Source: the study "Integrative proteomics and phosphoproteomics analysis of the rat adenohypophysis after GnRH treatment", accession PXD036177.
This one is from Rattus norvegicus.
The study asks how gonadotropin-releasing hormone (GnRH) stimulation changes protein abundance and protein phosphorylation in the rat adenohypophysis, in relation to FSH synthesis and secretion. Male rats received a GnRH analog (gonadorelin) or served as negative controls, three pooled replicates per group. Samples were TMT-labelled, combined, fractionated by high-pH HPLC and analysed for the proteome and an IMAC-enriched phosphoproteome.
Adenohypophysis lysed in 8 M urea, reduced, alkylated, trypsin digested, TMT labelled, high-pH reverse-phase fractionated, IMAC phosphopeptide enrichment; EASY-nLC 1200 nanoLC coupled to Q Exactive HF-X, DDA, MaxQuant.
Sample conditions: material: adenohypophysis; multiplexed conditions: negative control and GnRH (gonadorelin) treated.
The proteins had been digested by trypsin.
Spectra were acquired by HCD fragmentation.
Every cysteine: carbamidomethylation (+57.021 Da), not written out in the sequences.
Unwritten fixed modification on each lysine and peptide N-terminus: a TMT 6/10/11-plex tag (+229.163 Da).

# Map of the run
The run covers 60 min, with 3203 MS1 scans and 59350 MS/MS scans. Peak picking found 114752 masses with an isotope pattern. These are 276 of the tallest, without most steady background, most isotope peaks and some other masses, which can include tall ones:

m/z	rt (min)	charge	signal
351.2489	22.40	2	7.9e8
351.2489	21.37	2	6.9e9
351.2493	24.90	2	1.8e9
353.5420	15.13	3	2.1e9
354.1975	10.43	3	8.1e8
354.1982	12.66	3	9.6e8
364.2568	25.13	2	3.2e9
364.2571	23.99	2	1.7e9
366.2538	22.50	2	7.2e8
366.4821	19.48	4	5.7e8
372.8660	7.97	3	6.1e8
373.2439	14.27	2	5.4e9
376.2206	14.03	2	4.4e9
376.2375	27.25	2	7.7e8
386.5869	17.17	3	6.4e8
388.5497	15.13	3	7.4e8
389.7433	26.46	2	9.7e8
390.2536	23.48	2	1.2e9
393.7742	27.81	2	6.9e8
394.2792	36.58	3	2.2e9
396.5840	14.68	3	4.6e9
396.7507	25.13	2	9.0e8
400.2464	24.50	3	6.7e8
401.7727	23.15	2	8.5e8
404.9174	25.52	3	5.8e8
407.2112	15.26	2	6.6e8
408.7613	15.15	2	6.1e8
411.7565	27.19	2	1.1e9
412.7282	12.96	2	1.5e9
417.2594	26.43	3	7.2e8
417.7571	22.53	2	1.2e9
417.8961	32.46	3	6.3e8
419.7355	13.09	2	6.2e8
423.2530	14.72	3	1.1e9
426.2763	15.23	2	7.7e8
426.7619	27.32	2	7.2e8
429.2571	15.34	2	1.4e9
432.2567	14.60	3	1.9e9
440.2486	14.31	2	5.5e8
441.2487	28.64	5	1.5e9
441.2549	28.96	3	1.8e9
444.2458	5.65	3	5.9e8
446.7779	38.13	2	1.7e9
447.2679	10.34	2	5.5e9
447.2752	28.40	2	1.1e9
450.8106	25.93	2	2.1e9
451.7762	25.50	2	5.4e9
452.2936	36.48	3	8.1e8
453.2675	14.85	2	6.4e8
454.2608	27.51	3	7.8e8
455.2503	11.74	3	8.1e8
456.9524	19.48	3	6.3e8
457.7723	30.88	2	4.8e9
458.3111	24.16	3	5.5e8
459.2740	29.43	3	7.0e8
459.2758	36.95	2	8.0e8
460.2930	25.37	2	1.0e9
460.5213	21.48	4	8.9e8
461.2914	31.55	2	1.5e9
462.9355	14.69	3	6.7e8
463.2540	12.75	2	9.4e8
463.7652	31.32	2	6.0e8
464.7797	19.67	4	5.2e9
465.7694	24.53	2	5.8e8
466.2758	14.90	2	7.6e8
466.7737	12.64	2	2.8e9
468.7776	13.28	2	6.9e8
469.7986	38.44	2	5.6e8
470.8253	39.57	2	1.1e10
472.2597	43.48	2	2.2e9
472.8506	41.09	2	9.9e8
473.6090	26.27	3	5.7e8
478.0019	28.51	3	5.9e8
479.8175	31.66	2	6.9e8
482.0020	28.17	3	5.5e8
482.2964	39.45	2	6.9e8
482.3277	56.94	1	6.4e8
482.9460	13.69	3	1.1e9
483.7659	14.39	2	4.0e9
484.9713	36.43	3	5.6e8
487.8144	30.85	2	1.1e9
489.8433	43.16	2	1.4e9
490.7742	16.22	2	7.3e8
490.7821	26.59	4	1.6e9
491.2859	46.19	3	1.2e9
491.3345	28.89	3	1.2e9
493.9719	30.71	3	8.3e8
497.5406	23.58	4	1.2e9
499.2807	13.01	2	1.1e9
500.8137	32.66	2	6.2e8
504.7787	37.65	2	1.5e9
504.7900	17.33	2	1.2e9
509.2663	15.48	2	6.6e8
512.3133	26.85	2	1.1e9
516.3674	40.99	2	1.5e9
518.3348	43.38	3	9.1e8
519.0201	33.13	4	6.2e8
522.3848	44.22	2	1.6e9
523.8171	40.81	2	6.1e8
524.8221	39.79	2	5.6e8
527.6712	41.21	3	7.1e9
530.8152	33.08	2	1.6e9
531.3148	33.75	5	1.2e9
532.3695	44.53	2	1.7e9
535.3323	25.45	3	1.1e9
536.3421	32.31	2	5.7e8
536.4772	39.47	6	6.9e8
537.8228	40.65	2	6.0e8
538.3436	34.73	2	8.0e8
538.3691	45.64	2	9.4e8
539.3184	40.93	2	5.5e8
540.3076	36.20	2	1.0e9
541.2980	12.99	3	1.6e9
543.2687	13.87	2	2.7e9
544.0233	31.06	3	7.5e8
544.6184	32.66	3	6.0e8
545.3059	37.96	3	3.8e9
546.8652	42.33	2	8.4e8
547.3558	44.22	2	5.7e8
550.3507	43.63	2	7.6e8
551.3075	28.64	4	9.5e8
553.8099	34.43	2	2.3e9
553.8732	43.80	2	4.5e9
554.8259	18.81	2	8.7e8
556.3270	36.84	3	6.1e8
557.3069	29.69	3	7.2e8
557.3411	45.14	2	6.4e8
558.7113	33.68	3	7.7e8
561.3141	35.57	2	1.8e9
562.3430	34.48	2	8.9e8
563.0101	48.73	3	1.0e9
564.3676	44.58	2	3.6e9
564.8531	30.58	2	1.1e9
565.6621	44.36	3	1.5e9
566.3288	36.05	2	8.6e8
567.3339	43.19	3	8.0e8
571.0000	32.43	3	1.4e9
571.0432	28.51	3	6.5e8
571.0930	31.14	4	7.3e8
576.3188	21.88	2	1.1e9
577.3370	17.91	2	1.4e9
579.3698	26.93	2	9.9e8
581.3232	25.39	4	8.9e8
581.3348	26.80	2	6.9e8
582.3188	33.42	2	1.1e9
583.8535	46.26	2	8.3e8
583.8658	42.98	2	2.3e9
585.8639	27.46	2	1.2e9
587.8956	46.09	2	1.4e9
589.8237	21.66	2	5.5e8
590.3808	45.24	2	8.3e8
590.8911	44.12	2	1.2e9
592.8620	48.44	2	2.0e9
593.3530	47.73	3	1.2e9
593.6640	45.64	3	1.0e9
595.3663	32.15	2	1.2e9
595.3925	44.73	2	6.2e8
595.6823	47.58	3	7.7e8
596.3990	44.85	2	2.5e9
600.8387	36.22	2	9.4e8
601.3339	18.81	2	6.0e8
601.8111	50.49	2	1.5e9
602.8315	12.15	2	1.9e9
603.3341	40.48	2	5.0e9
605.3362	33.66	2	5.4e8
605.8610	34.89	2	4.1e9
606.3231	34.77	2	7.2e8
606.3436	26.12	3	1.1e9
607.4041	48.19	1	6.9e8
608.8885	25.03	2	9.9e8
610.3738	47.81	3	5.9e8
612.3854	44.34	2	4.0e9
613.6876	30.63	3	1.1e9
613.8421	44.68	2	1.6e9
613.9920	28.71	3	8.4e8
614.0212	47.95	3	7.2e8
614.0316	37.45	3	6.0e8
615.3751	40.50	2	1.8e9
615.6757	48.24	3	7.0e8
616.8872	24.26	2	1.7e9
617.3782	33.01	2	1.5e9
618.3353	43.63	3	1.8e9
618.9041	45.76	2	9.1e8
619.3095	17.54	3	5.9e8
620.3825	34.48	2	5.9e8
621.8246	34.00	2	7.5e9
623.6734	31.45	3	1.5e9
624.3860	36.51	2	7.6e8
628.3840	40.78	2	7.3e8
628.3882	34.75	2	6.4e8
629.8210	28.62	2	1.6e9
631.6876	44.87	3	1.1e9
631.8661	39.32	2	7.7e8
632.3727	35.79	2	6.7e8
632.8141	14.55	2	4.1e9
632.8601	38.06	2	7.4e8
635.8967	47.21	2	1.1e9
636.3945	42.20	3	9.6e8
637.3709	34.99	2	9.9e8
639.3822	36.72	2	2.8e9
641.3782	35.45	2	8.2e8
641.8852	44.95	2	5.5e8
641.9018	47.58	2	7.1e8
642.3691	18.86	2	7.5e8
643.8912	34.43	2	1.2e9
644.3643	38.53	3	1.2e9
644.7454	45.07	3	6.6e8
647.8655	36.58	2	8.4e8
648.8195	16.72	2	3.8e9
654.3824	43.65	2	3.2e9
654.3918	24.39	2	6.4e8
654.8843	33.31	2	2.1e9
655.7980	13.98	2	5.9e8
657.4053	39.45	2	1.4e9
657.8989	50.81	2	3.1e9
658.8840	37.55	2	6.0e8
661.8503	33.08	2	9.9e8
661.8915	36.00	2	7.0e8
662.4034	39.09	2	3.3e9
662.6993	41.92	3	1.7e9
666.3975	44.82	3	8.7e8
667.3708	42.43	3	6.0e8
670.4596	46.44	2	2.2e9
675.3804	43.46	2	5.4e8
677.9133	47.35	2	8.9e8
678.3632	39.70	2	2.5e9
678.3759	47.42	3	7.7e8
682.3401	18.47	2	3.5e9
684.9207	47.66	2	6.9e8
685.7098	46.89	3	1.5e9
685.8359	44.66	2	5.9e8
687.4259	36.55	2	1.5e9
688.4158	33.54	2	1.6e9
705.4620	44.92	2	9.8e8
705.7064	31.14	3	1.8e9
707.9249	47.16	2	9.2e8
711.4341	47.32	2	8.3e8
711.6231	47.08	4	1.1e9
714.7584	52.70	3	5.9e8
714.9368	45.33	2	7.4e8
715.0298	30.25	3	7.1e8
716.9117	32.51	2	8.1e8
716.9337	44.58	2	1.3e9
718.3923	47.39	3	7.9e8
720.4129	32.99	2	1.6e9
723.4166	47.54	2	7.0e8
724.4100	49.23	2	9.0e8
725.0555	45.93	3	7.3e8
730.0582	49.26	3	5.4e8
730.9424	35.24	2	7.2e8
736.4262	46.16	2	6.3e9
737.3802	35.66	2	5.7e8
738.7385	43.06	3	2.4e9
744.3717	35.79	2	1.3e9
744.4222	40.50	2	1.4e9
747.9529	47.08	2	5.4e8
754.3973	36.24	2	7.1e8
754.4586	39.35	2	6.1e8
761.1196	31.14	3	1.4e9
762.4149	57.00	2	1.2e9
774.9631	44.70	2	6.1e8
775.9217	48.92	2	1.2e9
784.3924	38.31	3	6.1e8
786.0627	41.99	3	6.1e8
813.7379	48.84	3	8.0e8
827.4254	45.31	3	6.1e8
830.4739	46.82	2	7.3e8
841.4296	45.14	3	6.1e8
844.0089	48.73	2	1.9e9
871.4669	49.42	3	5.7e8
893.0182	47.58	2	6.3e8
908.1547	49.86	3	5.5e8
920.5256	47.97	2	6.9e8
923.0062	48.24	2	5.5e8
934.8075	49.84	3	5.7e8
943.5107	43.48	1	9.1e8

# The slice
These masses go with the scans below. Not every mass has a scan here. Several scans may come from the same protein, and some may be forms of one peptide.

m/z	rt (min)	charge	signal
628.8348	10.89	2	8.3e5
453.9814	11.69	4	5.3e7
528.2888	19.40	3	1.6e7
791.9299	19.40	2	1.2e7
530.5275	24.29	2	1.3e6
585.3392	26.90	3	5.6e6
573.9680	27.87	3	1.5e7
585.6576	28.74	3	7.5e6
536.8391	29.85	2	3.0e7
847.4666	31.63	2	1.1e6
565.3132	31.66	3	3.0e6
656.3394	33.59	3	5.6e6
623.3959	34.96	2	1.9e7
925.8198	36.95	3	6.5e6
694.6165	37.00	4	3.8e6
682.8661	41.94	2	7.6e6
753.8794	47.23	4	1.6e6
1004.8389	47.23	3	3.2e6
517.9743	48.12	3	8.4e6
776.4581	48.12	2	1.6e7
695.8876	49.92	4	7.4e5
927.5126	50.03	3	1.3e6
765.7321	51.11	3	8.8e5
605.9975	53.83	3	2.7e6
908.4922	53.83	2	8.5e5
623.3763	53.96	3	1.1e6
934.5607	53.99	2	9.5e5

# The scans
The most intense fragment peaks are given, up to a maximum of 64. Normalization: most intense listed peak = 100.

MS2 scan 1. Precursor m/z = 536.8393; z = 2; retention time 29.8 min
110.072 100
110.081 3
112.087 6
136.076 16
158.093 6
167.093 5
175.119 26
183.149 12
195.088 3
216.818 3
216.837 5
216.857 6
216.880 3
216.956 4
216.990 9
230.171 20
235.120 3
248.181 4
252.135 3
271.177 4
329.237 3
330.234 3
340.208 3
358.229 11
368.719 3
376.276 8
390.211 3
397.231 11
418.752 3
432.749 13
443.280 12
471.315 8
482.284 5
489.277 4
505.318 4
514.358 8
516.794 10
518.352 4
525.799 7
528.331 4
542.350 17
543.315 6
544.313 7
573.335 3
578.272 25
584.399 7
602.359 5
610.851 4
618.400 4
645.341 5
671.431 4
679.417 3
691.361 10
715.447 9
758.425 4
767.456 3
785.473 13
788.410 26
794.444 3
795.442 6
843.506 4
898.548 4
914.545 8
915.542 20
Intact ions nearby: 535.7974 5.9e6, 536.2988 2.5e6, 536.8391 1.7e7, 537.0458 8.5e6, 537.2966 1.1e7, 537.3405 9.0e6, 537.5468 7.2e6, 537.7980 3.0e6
Top hit: QLLSNIR
Assignment confidence: 0.65
Next best: QLISNIR (confidence 0.35)
These differ only by I and L, which have the same mass.
Protein: Ubiquitin conjugation factor E4 (Ube4b, A0A8I6GAW9)
Fragment assignments under the best match:
112.087: immonium R-NH3
158.093: y1-NH3
175.119: y1
230.171: intact tag
271.177: y2-NH3
330.234: a1
358.229: b1
471.315: b2
489.277: y4
528.331: parent-NH3^2
584.399: b3
602.359: y5
671.431: b4
715.447: y6
767.456: b5-H2O
785.473: b5
898.548: b6
Probably co-isolated: VNVHGGAVSLGHPIGMSGAR, charge 4, m/z 537.05; its peaks: y4 390.211, b2 443.280, b3 542.350, y6 578.272, y7 691.361, y8 788.410

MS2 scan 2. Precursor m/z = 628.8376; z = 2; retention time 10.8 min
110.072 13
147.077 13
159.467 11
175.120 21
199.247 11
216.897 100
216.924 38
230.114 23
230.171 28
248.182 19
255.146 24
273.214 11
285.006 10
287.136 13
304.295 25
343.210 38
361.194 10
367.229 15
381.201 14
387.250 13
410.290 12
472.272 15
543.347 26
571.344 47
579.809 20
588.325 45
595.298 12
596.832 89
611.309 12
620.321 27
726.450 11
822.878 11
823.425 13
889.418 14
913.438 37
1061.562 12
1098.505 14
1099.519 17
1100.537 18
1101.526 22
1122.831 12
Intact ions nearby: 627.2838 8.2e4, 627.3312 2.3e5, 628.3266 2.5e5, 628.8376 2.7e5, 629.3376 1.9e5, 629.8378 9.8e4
Top hit: unassigned

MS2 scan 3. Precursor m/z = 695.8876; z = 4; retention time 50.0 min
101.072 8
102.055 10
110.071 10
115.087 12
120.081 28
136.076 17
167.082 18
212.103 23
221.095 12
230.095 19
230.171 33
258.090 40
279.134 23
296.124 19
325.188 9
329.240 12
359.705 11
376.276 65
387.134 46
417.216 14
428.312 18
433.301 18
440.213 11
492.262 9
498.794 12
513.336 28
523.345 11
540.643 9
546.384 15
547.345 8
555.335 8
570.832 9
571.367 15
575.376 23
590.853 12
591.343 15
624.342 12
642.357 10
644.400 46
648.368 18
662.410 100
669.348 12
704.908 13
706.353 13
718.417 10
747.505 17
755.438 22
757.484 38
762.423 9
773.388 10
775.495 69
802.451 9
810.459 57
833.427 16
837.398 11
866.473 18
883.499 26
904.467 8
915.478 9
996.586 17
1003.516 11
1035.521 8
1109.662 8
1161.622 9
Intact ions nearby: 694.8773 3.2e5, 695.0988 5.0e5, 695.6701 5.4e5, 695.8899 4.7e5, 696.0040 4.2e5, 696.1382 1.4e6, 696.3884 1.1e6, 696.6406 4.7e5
Top hit: VVFSIPCEPNLDALIQNQHK
Assignment confidence: 0.99
Protein: 5'-3' exoribonuclease 1 (Xrn1, D4ABN8)
Fragment assignments:
101.072: immonium Q
102.055: immonium E
110.071: immonium H
120.081: immonium F
212.103: int. PN
230.095: int. PC-CO
230.171: intact tag
258.090: int. PC
325.188: int. PNL
329.240: b1
376.276: y1
387.134: int. PCE
428.312: b2
440.213: int. PNLD
498.794: y6^2
513.336: y2
540.643: y12^3
555.335: y7^2
575.376: b3
590.853: y8^2
644.400: b4-H2O
648.368: y9^2
662.410: b4
669.348: y15^3
704.908: y10^2
755.438: y4
757.484: b5-H2O
775.495: b5
810.459: y12^2
866.473: y5-NH3
883.499: y5
996.586: y6
1003.516: y15^2
1109.662: y7
1161.622: b8

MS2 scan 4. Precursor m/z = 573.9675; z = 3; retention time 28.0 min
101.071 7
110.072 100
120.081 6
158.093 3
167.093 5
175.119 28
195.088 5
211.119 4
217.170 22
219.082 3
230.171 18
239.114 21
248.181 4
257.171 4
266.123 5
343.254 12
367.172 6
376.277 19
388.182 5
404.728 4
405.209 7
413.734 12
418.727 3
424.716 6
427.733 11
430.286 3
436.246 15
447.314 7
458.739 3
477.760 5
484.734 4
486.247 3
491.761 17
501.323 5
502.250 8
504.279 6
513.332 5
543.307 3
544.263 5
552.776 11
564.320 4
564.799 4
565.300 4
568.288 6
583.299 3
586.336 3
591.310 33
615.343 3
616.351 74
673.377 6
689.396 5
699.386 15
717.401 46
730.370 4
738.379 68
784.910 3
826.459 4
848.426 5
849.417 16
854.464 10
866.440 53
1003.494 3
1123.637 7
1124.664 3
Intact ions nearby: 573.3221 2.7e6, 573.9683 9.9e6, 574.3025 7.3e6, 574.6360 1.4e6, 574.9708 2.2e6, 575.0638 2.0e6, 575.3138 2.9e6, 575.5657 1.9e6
Top hit: ISADTHQFSVTER
Assignment confidence: 0.99
Protein: Endoplasmic reticulum-Golgi intermediate compartment protein (Ergic2, A6IN52)
Fragment assignments:
101.071: immonium Q
110.072: immonium H
120.081: immonium F
158.093: y1-NH3
175.119: y1
211.119: int. TH-CO
230.171: intact tag
239.114: int. TH
266.123: int. HQ
343.254: b1
367.172: int. THQ
388.182: y3-NH3
405.209: y3
418.727: b6-H2O^2
424.716: y7-H2O^2
427.733: b6^2
430.286: b2
491.761: b7^2
501.323: b3
502.250: y8^2
504.279: y4
544.263: y9-NH3^2
552.776: y9^2
565.300: b8^2
568.288: parent-NH3^3
591.310: y5
616.351: b4
699.386: b5-H2O
717.401: b5
738.379: y6
826.459: a6
848.426: y7-H2O
849.417: y7-NH3
854.464: b6
866.440: y7
1003.494: y8

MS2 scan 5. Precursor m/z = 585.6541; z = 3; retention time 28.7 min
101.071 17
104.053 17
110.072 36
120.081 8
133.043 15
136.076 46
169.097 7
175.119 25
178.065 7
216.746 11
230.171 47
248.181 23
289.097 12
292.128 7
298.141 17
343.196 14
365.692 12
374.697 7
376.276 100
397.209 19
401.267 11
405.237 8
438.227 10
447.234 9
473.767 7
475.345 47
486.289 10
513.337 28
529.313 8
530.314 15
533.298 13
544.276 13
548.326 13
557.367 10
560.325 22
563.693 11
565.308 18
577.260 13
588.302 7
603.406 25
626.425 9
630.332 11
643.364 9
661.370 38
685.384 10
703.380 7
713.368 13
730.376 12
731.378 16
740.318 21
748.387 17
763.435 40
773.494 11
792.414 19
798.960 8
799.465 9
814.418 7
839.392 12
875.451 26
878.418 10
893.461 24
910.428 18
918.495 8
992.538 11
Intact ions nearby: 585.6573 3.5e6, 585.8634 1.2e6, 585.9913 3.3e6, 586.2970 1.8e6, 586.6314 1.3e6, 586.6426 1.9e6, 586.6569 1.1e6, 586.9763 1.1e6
Top hit: TTQTMTVCQVK
Assignment confidence: 0.90
Protein: 5'-3' exoribonuclease 1 (Xrn1, D4ABN8)
Fragment assignments:
101.071: immonium Q
104.053: immonium M
133.043: immonium C(cam)
230.171: intact tag
376.276: y1
473.767: y6-NH3^2
475.345: y2
560.325: b3
603.406: y3
643.364: b4-H2O
661.370: b4
763.435: y4
792.414: b5
875.451: b6-H2O
893.461: b6
992.538: b7

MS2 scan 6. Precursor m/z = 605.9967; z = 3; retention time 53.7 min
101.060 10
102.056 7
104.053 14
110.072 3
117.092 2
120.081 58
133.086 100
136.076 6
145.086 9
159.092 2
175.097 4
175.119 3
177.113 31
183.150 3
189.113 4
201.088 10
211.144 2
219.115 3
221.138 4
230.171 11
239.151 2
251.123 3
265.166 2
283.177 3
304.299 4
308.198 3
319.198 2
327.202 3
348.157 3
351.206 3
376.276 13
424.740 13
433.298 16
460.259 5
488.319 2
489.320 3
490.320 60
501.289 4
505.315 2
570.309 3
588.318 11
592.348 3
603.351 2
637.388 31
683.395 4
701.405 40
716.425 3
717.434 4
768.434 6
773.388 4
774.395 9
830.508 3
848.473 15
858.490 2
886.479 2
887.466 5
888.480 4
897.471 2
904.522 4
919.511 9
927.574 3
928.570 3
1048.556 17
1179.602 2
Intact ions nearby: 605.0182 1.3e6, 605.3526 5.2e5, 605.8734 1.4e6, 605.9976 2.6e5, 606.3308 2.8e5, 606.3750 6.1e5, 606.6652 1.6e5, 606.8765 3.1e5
Top hit: EAASLFAEMFGGK
Assignment confidence: 0.99
Protein: G-protein coupled receptor-associated sorting protein 1 (Gprasp1, Q920R4)
Fragment assignments:
102.056: immonium E
104.053: immonium M
120.081: immonium F
201.088: int. AE
219.115: int. FA
230.171: intact tag
319.198: y4^2
348.157: int. FAE
376.276: y1
433.298: y2
490.320: y3
501.289: b3
570.309: b4-H2O
588.318: b4
637.388: y4
683.395: b5-H2O
701.405: b5
768.434: y5
848.473: b6
897.471: y6
919.511: b7
1048.556: b8
1179.602: b9

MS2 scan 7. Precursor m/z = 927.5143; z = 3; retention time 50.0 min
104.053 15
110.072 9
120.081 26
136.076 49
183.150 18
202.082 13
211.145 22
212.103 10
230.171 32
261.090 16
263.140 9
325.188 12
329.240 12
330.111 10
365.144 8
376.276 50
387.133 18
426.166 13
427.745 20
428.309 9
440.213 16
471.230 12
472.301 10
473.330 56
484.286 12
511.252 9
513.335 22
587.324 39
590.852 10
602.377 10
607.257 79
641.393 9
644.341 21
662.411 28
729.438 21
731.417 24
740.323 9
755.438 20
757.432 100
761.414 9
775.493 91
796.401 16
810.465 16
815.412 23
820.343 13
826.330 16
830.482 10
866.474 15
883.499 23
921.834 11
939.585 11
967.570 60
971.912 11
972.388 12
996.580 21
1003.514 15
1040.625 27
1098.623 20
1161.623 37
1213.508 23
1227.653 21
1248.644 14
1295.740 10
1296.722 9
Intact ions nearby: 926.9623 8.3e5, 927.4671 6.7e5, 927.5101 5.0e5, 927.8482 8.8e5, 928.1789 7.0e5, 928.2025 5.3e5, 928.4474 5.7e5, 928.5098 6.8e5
The same neutral mass as scan 3, in a different charge state and at about the same time. Recurring here: that scan's y1, y2, y4, y5, y6, y8^2, y12^2 and y15^2.
Top hit: VVFSIPCEPNLDALIQNQHK
Assignment confidence: 0.99
Protein: 5'-3' exoribonuclease 1 (Xrn1, D4ABN8)
Fragment assignments:
110.072: immonium H
120.081: immonium F
230.171: intact tag
325.188: int. PNL
329.240: b1
376.276: y1
387.133: int. PCE
428.309: b2
440.213: int. PNLD
511.252: int. PNLDA
513.335: y2
590.852: y8^2
641.393: y3
662.411: b4
755.438: y4
775.493: b5
810.465: y12^2
866.474: y5-NH3
883.499: y5
921.834: parent-NH3^3
996.580: y6
1003.514: y15^2
1161.623: b8
1295.740: y9

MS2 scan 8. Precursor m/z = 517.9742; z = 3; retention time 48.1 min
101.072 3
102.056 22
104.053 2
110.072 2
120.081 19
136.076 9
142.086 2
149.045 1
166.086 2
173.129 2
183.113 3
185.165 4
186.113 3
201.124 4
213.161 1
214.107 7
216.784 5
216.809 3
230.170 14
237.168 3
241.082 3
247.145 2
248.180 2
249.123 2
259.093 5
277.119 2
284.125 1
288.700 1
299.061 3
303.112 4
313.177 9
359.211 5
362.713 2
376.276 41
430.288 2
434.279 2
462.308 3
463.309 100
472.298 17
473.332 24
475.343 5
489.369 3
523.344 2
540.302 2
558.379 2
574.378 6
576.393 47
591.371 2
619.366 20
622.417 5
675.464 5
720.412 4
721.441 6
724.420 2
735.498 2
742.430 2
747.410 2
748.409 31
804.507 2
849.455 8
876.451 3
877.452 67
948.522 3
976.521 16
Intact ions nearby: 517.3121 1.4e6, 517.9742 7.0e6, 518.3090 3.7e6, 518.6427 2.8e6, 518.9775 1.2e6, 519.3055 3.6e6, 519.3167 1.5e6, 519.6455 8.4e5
Top hit: ELFEEVISK
Assignment confidence: 0.99
Protein: Ubiquitin conjugation factor E4 (Ube4b, A0A8I6GAW9)
Fragment assignments:
102.056: immonium E
120.081: immonium F
173.129: int. IS-CO
183.113: int. IS-H2O
185.165: int. VI-CO
201.124: int. IS
213.161: int. VI
230.170: intact tag
241.082: int. EE-H2O
249.123: int. FE-CO
259.093: int. EE
277.119: int. FE
288.700: y3^2
359.211: b1
376.276: y1
463.309: y2
472.298: b2
558.379: y3-H2O
576.393: y3
591.371: a3
619.366: b3
675.464: y4
720.412: a4
748.409: b4
804.507: y5
849.455: a5
877.452: b5
948.522: a6
976.521: b6

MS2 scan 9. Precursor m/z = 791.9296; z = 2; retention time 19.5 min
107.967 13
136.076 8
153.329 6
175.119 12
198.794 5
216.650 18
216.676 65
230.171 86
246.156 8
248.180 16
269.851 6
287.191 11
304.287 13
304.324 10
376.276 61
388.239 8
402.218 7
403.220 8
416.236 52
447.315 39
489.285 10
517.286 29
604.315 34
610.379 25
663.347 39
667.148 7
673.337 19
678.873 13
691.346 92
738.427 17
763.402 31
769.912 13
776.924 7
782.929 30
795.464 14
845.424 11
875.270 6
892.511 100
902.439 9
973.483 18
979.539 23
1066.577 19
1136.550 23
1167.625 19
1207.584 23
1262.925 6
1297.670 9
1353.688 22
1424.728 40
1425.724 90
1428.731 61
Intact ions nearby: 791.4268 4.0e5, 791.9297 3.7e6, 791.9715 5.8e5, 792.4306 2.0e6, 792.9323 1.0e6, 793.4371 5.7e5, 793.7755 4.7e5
Top hit: GETSSPGGAYAK
Assignment confidence: 0.99
Protein: G-protein coupled receptor-associated sorting protein 1 (Gprasp1, Q920R4)
Fragment assignments:
136.076: immonium Y
230.171: intact tag
287.191: b1
376.276: y1
388.239: a2
416.236: b2
447.315: y2
489.285: a3
517.286: b3
604.315: b4
610.379: y3
673.337: b5-H2O
691.346: b5
738.427: y5
782.929: parent-H2O^2
795.464: y6
845.424: b7
892.511: y7
902.439: b8
973.483: b9
979.539: y8
1066.577: y9
1136.550: b10
1167.625: y10
1207.584: b11

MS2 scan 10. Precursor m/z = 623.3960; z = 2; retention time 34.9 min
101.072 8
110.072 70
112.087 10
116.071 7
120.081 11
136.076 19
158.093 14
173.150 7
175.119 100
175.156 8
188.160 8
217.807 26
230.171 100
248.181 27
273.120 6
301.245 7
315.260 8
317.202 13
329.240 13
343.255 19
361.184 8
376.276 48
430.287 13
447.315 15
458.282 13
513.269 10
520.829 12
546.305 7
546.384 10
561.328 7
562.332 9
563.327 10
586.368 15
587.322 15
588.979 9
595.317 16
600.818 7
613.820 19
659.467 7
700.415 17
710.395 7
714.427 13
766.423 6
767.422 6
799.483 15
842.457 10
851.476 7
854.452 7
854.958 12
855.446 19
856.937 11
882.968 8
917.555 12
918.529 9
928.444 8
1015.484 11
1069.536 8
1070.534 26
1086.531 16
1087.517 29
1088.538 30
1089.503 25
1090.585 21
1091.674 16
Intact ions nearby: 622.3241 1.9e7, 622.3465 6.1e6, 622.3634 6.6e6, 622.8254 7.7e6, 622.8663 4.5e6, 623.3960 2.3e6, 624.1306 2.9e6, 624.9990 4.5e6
Top hit: VEEIVAK
Assignment confidence: 0.90
Next best: VEELVAK (confidence 0.10)
These differ only by I and L, which have the same mass.
Protein: Ubiquitin conjugation factor E4 (Ube4b, A0A8I6GAW9)
Fragment assignments under the best match:
230.171: intact tag
301.245: a1
329.240: b1
376.276: y1
430.287: a2
447.315: y2
458.282: b2
546.384: y3
587.322: b3
659.467: y4
700.415: b4
799.483: b5
917.555: y6

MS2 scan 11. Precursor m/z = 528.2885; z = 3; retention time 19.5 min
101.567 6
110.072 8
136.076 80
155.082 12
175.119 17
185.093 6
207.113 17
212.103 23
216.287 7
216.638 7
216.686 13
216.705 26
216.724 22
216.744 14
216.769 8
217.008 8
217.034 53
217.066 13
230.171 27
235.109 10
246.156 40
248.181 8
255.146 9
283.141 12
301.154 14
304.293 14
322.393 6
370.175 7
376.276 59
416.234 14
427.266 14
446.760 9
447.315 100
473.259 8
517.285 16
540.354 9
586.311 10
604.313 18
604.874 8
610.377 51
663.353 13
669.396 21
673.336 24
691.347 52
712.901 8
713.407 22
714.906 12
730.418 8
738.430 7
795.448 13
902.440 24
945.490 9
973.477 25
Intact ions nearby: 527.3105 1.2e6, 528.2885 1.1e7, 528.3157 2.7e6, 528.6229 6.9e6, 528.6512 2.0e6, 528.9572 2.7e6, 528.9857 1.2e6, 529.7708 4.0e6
Same neutral mass as scan 9, at another charge and at about the same time. Recurring here: scan 9's b5, b8, b9, y1, y2, y3, y5 and y6.
Top hit: GETSSPGGAYAK
Assignment confidence: 0.99
Protein: G-protein coupled receptor-associated sorting protein 1 (Gprasp1, Q920R4)
Fragment assignments:
136.076: immonium Y
155.082: int. PG
185.093: int. SP
207.113: int. AY-CO
212.103: int. PGG
230.171: intact tag
235.109: int. AY
283.141: int. PGGA
376.276: y1
416.234: b2
446.760: y7^2
447.315: y2
517.285: b3
586.311: b4-H2O
604.313: b4
610.377: y3
663.353: a5
673.336: b5-H2O
691.347: b5
738.430: y5
795.448: y6
902.440: b8
945.490: a9
973.477: b9

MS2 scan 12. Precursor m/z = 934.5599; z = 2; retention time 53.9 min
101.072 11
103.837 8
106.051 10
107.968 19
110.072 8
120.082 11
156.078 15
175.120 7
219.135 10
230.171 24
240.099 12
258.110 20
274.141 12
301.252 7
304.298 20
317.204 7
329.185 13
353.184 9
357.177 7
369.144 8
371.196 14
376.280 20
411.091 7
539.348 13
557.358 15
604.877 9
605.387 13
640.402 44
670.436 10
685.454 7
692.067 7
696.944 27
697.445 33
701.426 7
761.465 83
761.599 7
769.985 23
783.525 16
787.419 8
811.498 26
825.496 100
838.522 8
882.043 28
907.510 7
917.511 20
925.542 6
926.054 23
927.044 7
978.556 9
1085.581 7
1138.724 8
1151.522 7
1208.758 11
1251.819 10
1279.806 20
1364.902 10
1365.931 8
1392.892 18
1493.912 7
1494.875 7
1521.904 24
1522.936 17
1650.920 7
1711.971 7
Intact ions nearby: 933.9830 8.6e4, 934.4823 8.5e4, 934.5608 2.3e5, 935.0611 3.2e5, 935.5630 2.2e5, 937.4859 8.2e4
Top hit: SVLRPELLAAIEQLS
Assignment confidence: 0.99
Protein: UBX domain protein 6 (Ubxn6, A0A0G2K012)
Fragment assignments:
101.072: immonium Q
106.051: y1
219.135: y2
230.171: intact tag
240.099: int. EQ-H2O
258.110: int. EQ
317.204: b1
329.185: y3-H2O
353.184: int. IEQ-H2O
371.196: int. IEQ
604.877: b9^2
640.402: b10^2
685.454: b4
696.944: b11^2
697.445: b11^2+i
761.465: b12^2
825.496: b13^2
882.043: b14^2
925.542: parent-H2O^2
926.054: parent-NH3^2
1208.758: b9
1279.806: b10
1392.892: b11
1521.904: b12

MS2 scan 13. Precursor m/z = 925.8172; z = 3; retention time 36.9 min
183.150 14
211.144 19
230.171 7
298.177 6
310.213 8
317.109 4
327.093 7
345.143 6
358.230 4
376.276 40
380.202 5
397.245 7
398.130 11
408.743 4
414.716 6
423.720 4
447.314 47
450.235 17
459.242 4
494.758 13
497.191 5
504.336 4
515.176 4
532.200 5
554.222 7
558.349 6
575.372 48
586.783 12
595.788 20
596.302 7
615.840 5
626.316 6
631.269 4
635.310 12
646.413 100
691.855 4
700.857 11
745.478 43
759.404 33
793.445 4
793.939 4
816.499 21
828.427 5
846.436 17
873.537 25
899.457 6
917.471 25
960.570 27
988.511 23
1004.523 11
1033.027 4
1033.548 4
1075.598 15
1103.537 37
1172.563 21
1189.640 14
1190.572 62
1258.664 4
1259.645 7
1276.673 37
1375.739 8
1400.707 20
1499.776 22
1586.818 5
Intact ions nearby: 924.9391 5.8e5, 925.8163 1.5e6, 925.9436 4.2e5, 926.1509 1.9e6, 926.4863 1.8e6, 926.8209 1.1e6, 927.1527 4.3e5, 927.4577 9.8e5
Top hit: QCQISAADSPLVSNDSGAVAQAK
Assignment confidence: 0.99
Protein: G-protein coupled receptor-associated sorting protein 1 (Gprasp1, Q920R4)
Fragment assignments:
183.150: int. PL-CO
211.144: int. PL
230.171: intact tag
298.177: int. SPL
310.213: int. PLV
317.109: int. SND
345.143: int. SAAD
358.230: b1
376.276: y1
397.245: int. SPLV
447.314: y2
558.349: y3-NH3
575.372: y3
626.316: int. PLVSND
646.413: y4
745.478: y5
759.404: b4
793.445: y14^2
828.427: b5-H2O
846.436: b5
873.537: y7
899.457: b6-H2O
917.471: b6
960.570: y8
988.511: b7
1075.598: y9
1103.537: b8
1172.563: b9-H2O
1189.640: y10
1190.572: b9
1258.664: y11-H2O
1259.645: y11-NH3
1276.673: y11
1375.739: y12
1400.707: b11
1499.776: b12
1586.818: b13

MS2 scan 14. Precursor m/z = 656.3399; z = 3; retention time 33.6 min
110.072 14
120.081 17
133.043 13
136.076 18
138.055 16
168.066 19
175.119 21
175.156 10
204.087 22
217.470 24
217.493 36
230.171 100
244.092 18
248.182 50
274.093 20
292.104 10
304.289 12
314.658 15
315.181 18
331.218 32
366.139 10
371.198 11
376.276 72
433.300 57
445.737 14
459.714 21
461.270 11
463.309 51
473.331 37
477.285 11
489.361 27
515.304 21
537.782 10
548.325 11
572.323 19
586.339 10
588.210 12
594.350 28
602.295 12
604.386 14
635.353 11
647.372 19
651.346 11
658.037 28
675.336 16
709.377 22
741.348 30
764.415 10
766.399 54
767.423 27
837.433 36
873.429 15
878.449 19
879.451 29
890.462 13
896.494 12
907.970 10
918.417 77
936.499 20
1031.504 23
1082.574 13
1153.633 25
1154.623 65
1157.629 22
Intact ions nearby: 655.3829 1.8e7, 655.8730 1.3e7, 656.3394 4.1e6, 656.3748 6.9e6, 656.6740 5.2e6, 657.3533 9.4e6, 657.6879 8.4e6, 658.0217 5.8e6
Top hit: TPSCQDIVAGDMSK
Assignment confidence: 0.99
Protein: Lymphocyte-specific protein 1 (Lsp1, A0A8I5ZYW3)
Fragment assignments:
133.043: immonium C(cam)
230.171: intact tag
244.092: int. AGD
331.218: b1
376.276: y1
463.309: y2
515.304: b3
588.210: int. PSCQD
594.350: y3
675.336: b4
709.377: y4
766.399: y5
837.433: y6
918.417: b6
936.499: y7
1031.504: b7

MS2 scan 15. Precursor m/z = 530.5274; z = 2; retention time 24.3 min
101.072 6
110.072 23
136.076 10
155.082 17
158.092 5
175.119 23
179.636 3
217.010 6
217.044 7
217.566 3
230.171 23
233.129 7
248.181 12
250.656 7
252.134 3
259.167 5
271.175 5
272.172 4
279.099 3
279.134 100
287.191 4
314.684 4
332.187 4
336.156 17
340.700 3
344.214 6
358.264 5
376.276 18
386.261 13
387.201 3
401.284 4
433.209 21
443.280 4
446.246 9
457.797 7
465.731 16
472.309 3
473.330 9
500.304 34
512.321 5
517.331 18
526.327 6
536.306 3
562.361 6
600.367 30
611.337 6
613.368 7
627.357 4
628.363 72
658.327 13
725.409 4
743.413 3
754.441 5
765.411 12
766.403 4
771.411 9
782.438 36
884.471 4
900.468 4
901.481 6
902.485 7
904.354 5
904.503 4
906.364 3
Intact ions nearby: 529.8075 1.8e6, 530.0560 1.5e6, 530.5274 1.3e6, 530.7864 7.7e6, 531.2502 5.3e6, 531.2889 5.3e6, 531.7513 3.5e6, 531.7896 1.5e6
Top hit: unknown

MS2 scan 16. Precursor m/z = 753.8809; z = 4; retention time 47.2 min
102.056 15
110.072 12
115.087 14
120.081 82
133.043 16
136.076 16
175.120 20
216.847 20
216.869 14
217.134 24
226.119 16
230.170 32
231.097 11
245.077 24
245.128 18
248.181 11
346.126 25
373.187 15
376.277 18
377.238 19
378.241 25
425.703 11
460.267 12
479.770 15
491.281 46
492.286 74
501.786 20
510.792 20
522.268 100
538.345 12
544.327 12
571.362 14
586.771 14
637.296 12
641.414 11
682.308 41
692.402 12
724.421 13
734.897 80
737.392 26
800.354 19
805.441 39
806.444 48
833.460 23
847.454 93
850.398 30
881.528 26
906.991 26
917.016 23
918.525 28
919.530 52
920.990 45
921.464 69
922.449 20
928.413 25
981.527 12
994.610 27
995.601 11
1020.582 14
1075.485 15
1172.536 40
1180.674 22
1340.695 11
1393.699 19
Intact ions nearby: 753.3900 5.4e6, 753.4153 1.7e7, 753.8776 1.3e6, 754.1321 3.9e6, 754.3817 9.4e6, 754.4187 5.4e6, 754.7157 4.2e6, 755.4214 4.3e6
Top hit: LVEVGTEREPEPQFPFQYDPSYR
Assignment confidence: 0.90
Protein: G-protein coupled receptor-associated sorting protein 1 (Gprasp1, Q920R4)
Fragment assignments:
102.056: immonium E
120.081: immonium F
136.076: immonium Y
175.120: y1
230.170: intact tag
373.187: int. PQF
522.268: y4
571.362: b3
586.771: y9^2
637.296: y5
734.897: b11^2
800.354: y6
847.454: b13^2
920.990: b14^2
928.413: y7
1075.485: y8
1172.536: y9

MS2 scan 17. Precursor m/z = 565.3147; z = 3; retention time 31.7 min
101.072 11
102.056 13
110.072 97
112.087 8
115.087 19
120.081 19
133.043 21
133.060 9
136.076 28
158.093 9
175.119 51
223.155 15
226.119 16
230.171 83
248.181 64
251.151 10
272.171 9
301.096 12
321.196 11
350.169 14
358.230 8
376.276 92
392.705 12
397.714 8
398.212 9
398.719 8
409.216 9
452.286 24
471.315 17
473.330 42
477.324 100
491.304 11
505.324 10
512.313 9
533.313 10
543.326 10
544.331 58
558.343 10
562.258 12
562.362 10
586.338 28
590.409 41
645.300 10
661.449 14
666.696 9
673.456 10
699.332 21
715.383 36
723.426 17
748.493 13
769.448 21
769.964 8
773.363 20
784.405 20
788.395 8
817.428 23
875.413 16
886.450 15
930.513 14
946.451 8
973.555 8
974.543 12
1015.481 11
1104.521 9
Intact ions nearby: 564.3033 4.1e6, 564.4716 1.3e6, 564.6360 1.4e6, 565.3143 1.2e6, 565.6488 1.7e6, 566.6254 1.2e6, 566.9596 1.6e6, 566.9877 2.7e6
Top hit: QLDECASAITK
Assignment confidence: 0.99
Protein: Structural maintenance of chromosomes protein (Smc4, A0A8I5ZMN6)
Fragment assignments:
101.072: immonium Q
102.056: immonium E
133.043: immonium C(cam)
230.171: intact tag
358.230: b1
376.276: y1
471.315: b2
477.324: y2
558.343: a3
586.338: b3
590.409: y3
661.449: y4
715.383: b4
875.413: b5
946.451: b6
1015.481: b7-H2O
1104.521: b8

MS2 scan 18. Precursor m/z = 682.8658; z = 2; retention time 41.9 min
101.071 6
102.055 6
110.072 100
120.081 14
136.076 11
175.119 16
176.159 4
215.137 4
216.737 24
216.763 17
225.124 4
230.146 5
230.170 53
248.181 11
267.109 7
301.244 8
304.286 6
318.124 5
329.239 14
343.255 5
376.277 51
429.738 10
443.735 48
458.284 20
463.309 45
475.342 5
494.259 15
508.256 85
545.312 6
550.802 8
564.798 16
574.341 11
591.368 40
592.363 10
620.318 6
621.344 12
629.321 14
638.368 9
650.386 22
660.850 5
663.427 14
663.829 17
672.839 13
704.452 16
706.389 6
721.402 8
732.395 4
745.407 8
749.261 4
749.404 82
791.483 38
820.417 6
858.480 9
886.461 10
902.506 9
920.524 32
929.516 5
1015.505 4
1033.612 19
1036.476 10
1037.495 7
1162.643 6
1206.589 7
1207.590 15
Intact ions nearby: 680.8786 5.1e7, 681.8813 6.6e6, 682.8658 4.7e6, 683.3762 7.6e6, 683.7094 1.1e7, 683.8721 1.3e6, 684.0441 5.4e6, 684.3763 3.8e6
Top hit: VWTELATCR
Assignment confidence: 0.90
Protein: Myosin light chain kinase, smooth muscle (Mylk, D3ZFU9)
Fragment assignments:
102.055: immonium E
175.119: y1
230.170: intact tag
301.244: a1
318.124: y2-NH3
329.239: b1
620.318: y5
745.407: b4
858.480: b5
929.516: b6
1036.476: y8
Probably co-isolated: LDYQHEIESLQSK, charge 3, m/z 683.38; its peaks: y1 376.277, b2 458.284, y2 463.309, y3 591.368, b3 621.344, y4 704.452, b4 749.404, y5 791.483, b5 886.461, y6 920.524, b6 1015.505, y7 1033.612, y8 1162.643

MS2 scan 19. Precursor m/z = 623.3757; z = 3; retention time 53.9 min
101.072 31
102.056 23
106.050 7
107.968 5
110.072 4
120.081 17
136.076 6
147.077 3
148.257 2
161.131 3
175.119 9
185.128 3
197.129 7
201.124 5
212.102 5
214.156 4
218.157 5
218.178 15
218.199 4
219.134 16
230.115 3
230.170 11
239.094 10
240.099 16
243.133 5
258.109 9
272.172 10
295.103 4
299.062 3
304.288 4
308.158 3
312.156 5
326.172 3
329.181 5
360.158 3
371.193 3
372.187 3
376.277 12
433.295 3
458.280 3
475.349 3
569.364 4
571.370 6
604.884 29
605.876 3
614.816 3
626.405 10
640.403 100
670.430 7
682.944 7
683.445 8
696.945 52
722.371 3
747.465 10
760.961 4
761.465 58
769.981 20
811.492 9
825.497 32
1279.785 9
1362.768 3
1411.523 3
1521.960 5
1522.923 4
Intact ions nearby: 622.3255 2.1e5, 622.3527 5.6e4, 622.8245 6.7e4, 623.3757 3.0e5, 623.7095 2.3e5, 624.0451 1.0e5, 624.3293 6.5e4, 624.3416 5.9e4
The same neutral mass as scan 12, at another charge and at about the same time. The peaks in common include scan 12's b9^2, b10, b10^2, b11^2, b12^2, b13^2, y1 and y2.
Top hit: SVLRPELLAAIEQLS
Assignment confidence: 0.99
Protein: UBX domain protein 6 (Ubxn6, A0A0G2K012)
Fragment assignments:
101.072: immonium Q
102.056: immonium E
106.050: y1
185.128: int. LA
201.124: y2-H2O
219.134: y2
230.115: int. EQ-CO
230.170: intact tag
240.099: int. EQ-H2O
243.133: int. EL
258.109: int. EQ
329.181: y3-H2O
371.193: int. IEQ
569.364: b8^2
604.884: b9^2
640.403: b10^2
696.945: b11^2
761.465: b12^2
825.497: b13^2
1279.785: b10

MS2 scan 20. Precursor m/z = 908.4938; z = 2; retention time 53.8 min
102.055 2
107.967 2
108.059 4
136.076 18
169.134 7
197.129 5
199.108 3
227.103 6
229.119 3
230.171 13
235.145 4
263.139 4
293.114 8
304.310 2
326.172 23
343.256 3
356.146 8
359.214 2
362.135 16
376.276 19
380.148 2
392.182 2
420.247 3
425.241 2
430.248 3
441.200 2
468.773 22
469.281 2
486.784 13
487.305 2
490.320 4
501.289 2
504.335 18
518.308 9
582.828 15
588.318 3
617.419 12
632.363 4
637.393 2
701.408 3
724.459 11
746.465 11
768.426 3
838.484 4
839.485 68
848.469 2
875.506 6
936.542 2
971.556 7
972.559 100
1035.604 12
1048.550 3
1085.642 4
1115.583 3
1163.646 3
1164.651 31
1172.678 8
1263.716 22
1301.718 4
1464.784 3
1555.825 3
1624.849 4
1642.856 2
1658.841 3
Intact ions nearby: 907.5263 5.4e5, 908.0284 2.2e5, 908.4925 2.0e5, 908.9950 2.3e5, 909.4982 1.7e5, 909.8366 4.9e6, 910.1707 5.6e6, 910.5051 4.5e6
Same neutral mass as scan 6, at another charge and at about the same time. Recurring here: scan 6's b4, b5, b6, b8, y1, y3, y4 and y5.
Top hit: EAASLFAEMFGGK
Assignment confidence: 0.90
Protein: G-protein coupled receptor-associated sorting protein 1 (Gprasp1, Q920R4)
Fragment assignments:
102.055: immonium E
230.171: intact tag
359.214: b1
376.276: y1
430.248: b2
490.320: y3
501.289: b3
588.318: b4
637.393: y4
701.408: b5
768.426: y5
848.469: b6
1048.550: b8
1115.583: y8

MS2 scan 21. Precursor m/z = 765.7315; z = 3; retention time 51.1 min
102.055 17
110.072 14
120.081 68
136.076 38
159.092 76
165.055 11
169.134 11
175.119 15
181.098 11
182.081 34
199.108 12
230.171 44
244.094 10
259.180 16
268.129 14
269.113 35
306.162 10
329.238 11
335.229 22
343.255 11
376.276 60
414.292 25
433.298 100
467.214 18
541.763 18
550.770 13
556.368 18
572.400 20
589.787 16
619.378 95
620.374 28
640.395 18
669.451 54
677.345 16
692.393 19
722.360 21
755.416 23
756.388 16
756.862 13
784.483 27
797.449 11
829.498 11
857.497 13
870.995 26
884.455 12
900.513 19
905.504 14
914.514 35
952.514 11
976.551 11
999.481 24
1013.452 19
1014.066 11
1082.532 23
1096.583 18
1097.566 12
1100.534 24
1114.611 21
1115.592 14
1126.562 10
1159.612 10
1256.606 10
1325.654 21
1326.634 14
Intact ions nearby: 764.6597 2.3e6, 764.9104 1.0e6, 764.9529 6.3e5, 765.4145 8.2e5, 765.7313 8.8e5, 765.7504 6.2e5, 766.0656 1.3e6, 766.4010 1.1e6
Top hit: IAPEDEDTVGSWFWGK
Assignment confidence: 0.99
Protein: G-protein coupled receptor-associated sorting protein 1 (Gprasp1, Q920R4)
Fragment assignments:
102.055: immonium E
120.081: immonium F
159.092: immonium W
230.171: intact tag
343.255: b1
376.276: y1
414.292: b2
433.298: y2
619.378: y3
755.416: b5
884.455: b6
999.481: b7
1082.532: b8-H2O
1096.583: y7
1100.534: b8
1325.654: b11-H2O

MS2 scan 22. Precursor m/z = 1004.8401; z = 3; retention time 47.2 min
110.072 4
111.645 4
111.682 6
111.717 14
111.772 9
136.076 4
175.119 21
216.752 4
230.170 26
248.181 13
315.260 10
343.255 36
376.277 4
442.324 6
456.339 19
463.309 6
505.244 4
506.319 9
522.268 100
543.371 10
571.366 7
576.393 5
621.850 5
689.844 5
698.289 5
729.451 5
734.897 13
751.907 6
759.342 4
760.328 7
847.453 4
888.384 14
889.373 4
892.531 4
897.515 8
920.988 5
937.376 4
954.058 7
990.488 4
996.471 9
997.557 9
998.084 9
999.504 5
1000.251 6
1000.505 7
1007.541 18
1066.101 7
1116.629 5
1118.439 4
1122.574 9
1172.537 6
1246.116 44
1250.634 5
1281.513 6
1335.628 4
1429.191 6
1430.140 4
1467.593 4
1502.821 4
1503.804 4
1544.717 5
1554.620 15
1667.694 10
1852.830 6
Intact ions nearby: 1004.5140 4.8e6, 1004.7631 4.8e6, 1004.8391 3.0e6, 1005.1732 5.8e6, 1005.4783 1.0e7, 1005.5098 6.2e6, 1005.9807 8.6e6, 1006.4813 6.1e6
Same neutral mass as scan 16, at another charge and at about the same time. Recurring here: that scan's b3, b11^2, b13^2, b14^2, y1, y4 and y9.
Top hit: LVEVGTEREPEPQFPFQYDPSYR
Assignment confidence: 0.90
Protein: G-protein coupled receptor-associated sorting protein 1 (Gprasp1, Q920R4)
Fragment assignments:
136.076: immonium Y
175.119: y1
230.170: intact tag
315.260: a1
343.255: b1
442.324: b2
505.244: y4-NH3
522.268: y4
543.371: a3
571.366: b3
621.850: b9^2
734.897: b11^2
847.453: b13^2
920.988: b14^2
1172.537: y9
1246.116: b19^2
1335.628: y22^2
1544.717: y12

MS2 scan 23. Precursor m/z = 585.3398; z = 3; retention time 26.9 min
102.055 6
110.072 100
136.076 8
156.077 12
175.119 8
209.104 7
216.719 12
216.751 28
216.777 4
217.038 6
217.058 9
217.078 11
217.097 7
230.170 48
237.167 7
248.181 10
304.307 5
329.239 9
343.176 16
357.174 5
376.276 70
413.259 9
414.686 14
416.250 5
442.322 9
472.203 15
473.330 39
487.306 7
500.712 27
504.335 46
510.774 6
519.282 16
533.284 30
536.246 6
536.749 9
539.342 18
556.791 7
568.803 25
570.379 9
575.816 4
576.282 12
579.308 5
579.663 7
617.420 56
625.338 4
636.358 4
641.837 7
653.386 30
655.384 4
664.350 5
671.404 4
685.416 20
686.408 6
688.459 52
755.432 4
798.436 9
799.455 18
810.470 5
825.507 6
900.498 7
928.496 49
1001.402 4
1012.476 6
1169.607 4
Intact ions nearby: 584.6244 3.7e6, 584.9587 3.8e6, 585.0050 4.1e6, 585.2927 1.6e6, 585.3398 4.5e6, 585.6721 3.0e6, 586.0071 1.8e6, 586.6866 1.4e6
Top hit: VIQDNEHALQK as its M+1 isotope
Assignment confidence: 0.99
Protein: Structural maintenance of chromosomes protein (Smc4, A0A8I5ZMN6)
Fragment assignments:
102.055: immonium E
110.072: immonium H
209.104: int. HA
230.170: intact tag
329.239: b1
376.276: y1
413.259: y5^2
442.322: b2
487.306: y2-NH3
504.335: y2
533.284: b7^2
568.803: b8^2
570.379: b3
617.420: y3
625.338: b9^2
685.416: b4
688.459: y4
799.455: b5
825.507: y5
900.498: a6
928.496: b6

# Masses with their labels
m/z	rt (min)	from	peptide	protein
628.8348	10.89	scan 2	not assigned	-
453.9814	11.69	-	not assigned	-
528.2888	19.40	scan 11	GETSSPGGAYAK	Gprasp1
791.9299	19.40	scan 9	GETSSPGGAYAK	Gprasp1
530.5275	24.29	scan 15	not assigned	-
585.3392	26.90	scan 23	VIQDNEHALQK as its M+1 isotope	Smc4
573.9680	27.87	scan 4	ISADTHQFSVTER	Ergic2
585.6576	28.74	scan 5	TTQTMTVCQVK	Xrn1
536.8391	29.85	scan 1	QLLSNIR (I or L uncertain)	Ube4b
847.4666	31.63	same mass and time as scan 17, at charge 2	QLDECASAITK	Smc4
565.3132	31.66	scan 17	QLDECASAITK	Smc4
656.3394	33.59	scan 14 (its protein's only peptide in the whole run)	TPSCQDIVAGDMSK	Lsp1 (rests on one peptide)
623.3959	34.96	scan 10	VEEIVAK	Ube4b
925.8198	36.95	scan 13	QCQISAADSPLVSNDSGAVAQAK	Gprasp1
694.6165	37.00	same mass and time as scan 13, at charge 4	QCQISAADSPLVSNDSGAVAQAK	Gprasp1
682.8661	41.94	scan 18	VWTELATCR	Mylk
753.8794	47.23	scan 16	LVEVGTEREPEPQFPFQYDPSYR	Gprasp1
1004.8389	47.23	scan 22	LVEVGTEREPEPQFPFQYDPSYR	Gprasp1
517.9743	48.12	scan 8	ELFEEVISK	Ube4b
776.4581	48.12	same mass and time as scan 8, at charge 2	ELFEEVISK	Ube4b
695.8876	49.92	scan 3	VVFSIPCEPNLDALIQNQHK	Xrn1
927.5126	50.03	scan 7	VVFSIPCEPNLDALIQNQHK	Xrn1
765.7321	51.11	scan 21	IAPEDEDTVGSWFWGK	Gprasp1
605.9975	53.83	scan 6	EAASLFAEMFGGK	Gprasp1
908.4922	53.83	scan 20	EAASLFAEMFGGK	Gprasp1
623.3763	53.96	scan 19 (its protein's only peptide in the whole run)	SVLRPELLAAIEQLS	Ubxn6 (rests on one peptide)
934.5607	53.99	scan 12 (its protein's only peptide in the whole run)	SVLRPELLAAIEQLS	Ubxn6 (rests on one peptide)

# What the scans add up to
- Scans 1, 8 and 10: 3 peptides of Ubiquitin conjugation factor E4 (Ube4b, A0A8I6GAW9). These scans cover residues 541-547, 1267-1275 and 1297-1303 of its 1388 residues.
- Scans 3, 5 and 7: 2 peptides of 5'-3' exoribonuclease 1 (Xrn1, D4ABN8). These scans cover residues 887-906 and 1493-1503 of its 1719 residues.
- Scans 6, 9, 11, 13, 16, 20, 21 and 22: 5 peptides of G-protein coupled receptor-associated sorting protein 1 (Gprasp1, Q920R4). These scans cover residues 64-75, 109-131, 800-815, 1032-1044 and 1047-1069 of its 1346 residues.
- Scans 17 and 23: 2 peptides of Structural maintenance of chromosomes protein (Smc4, A0A8I5ZMN6). These scans cover residues 910-920 and 997-1007 of its 1286 residues.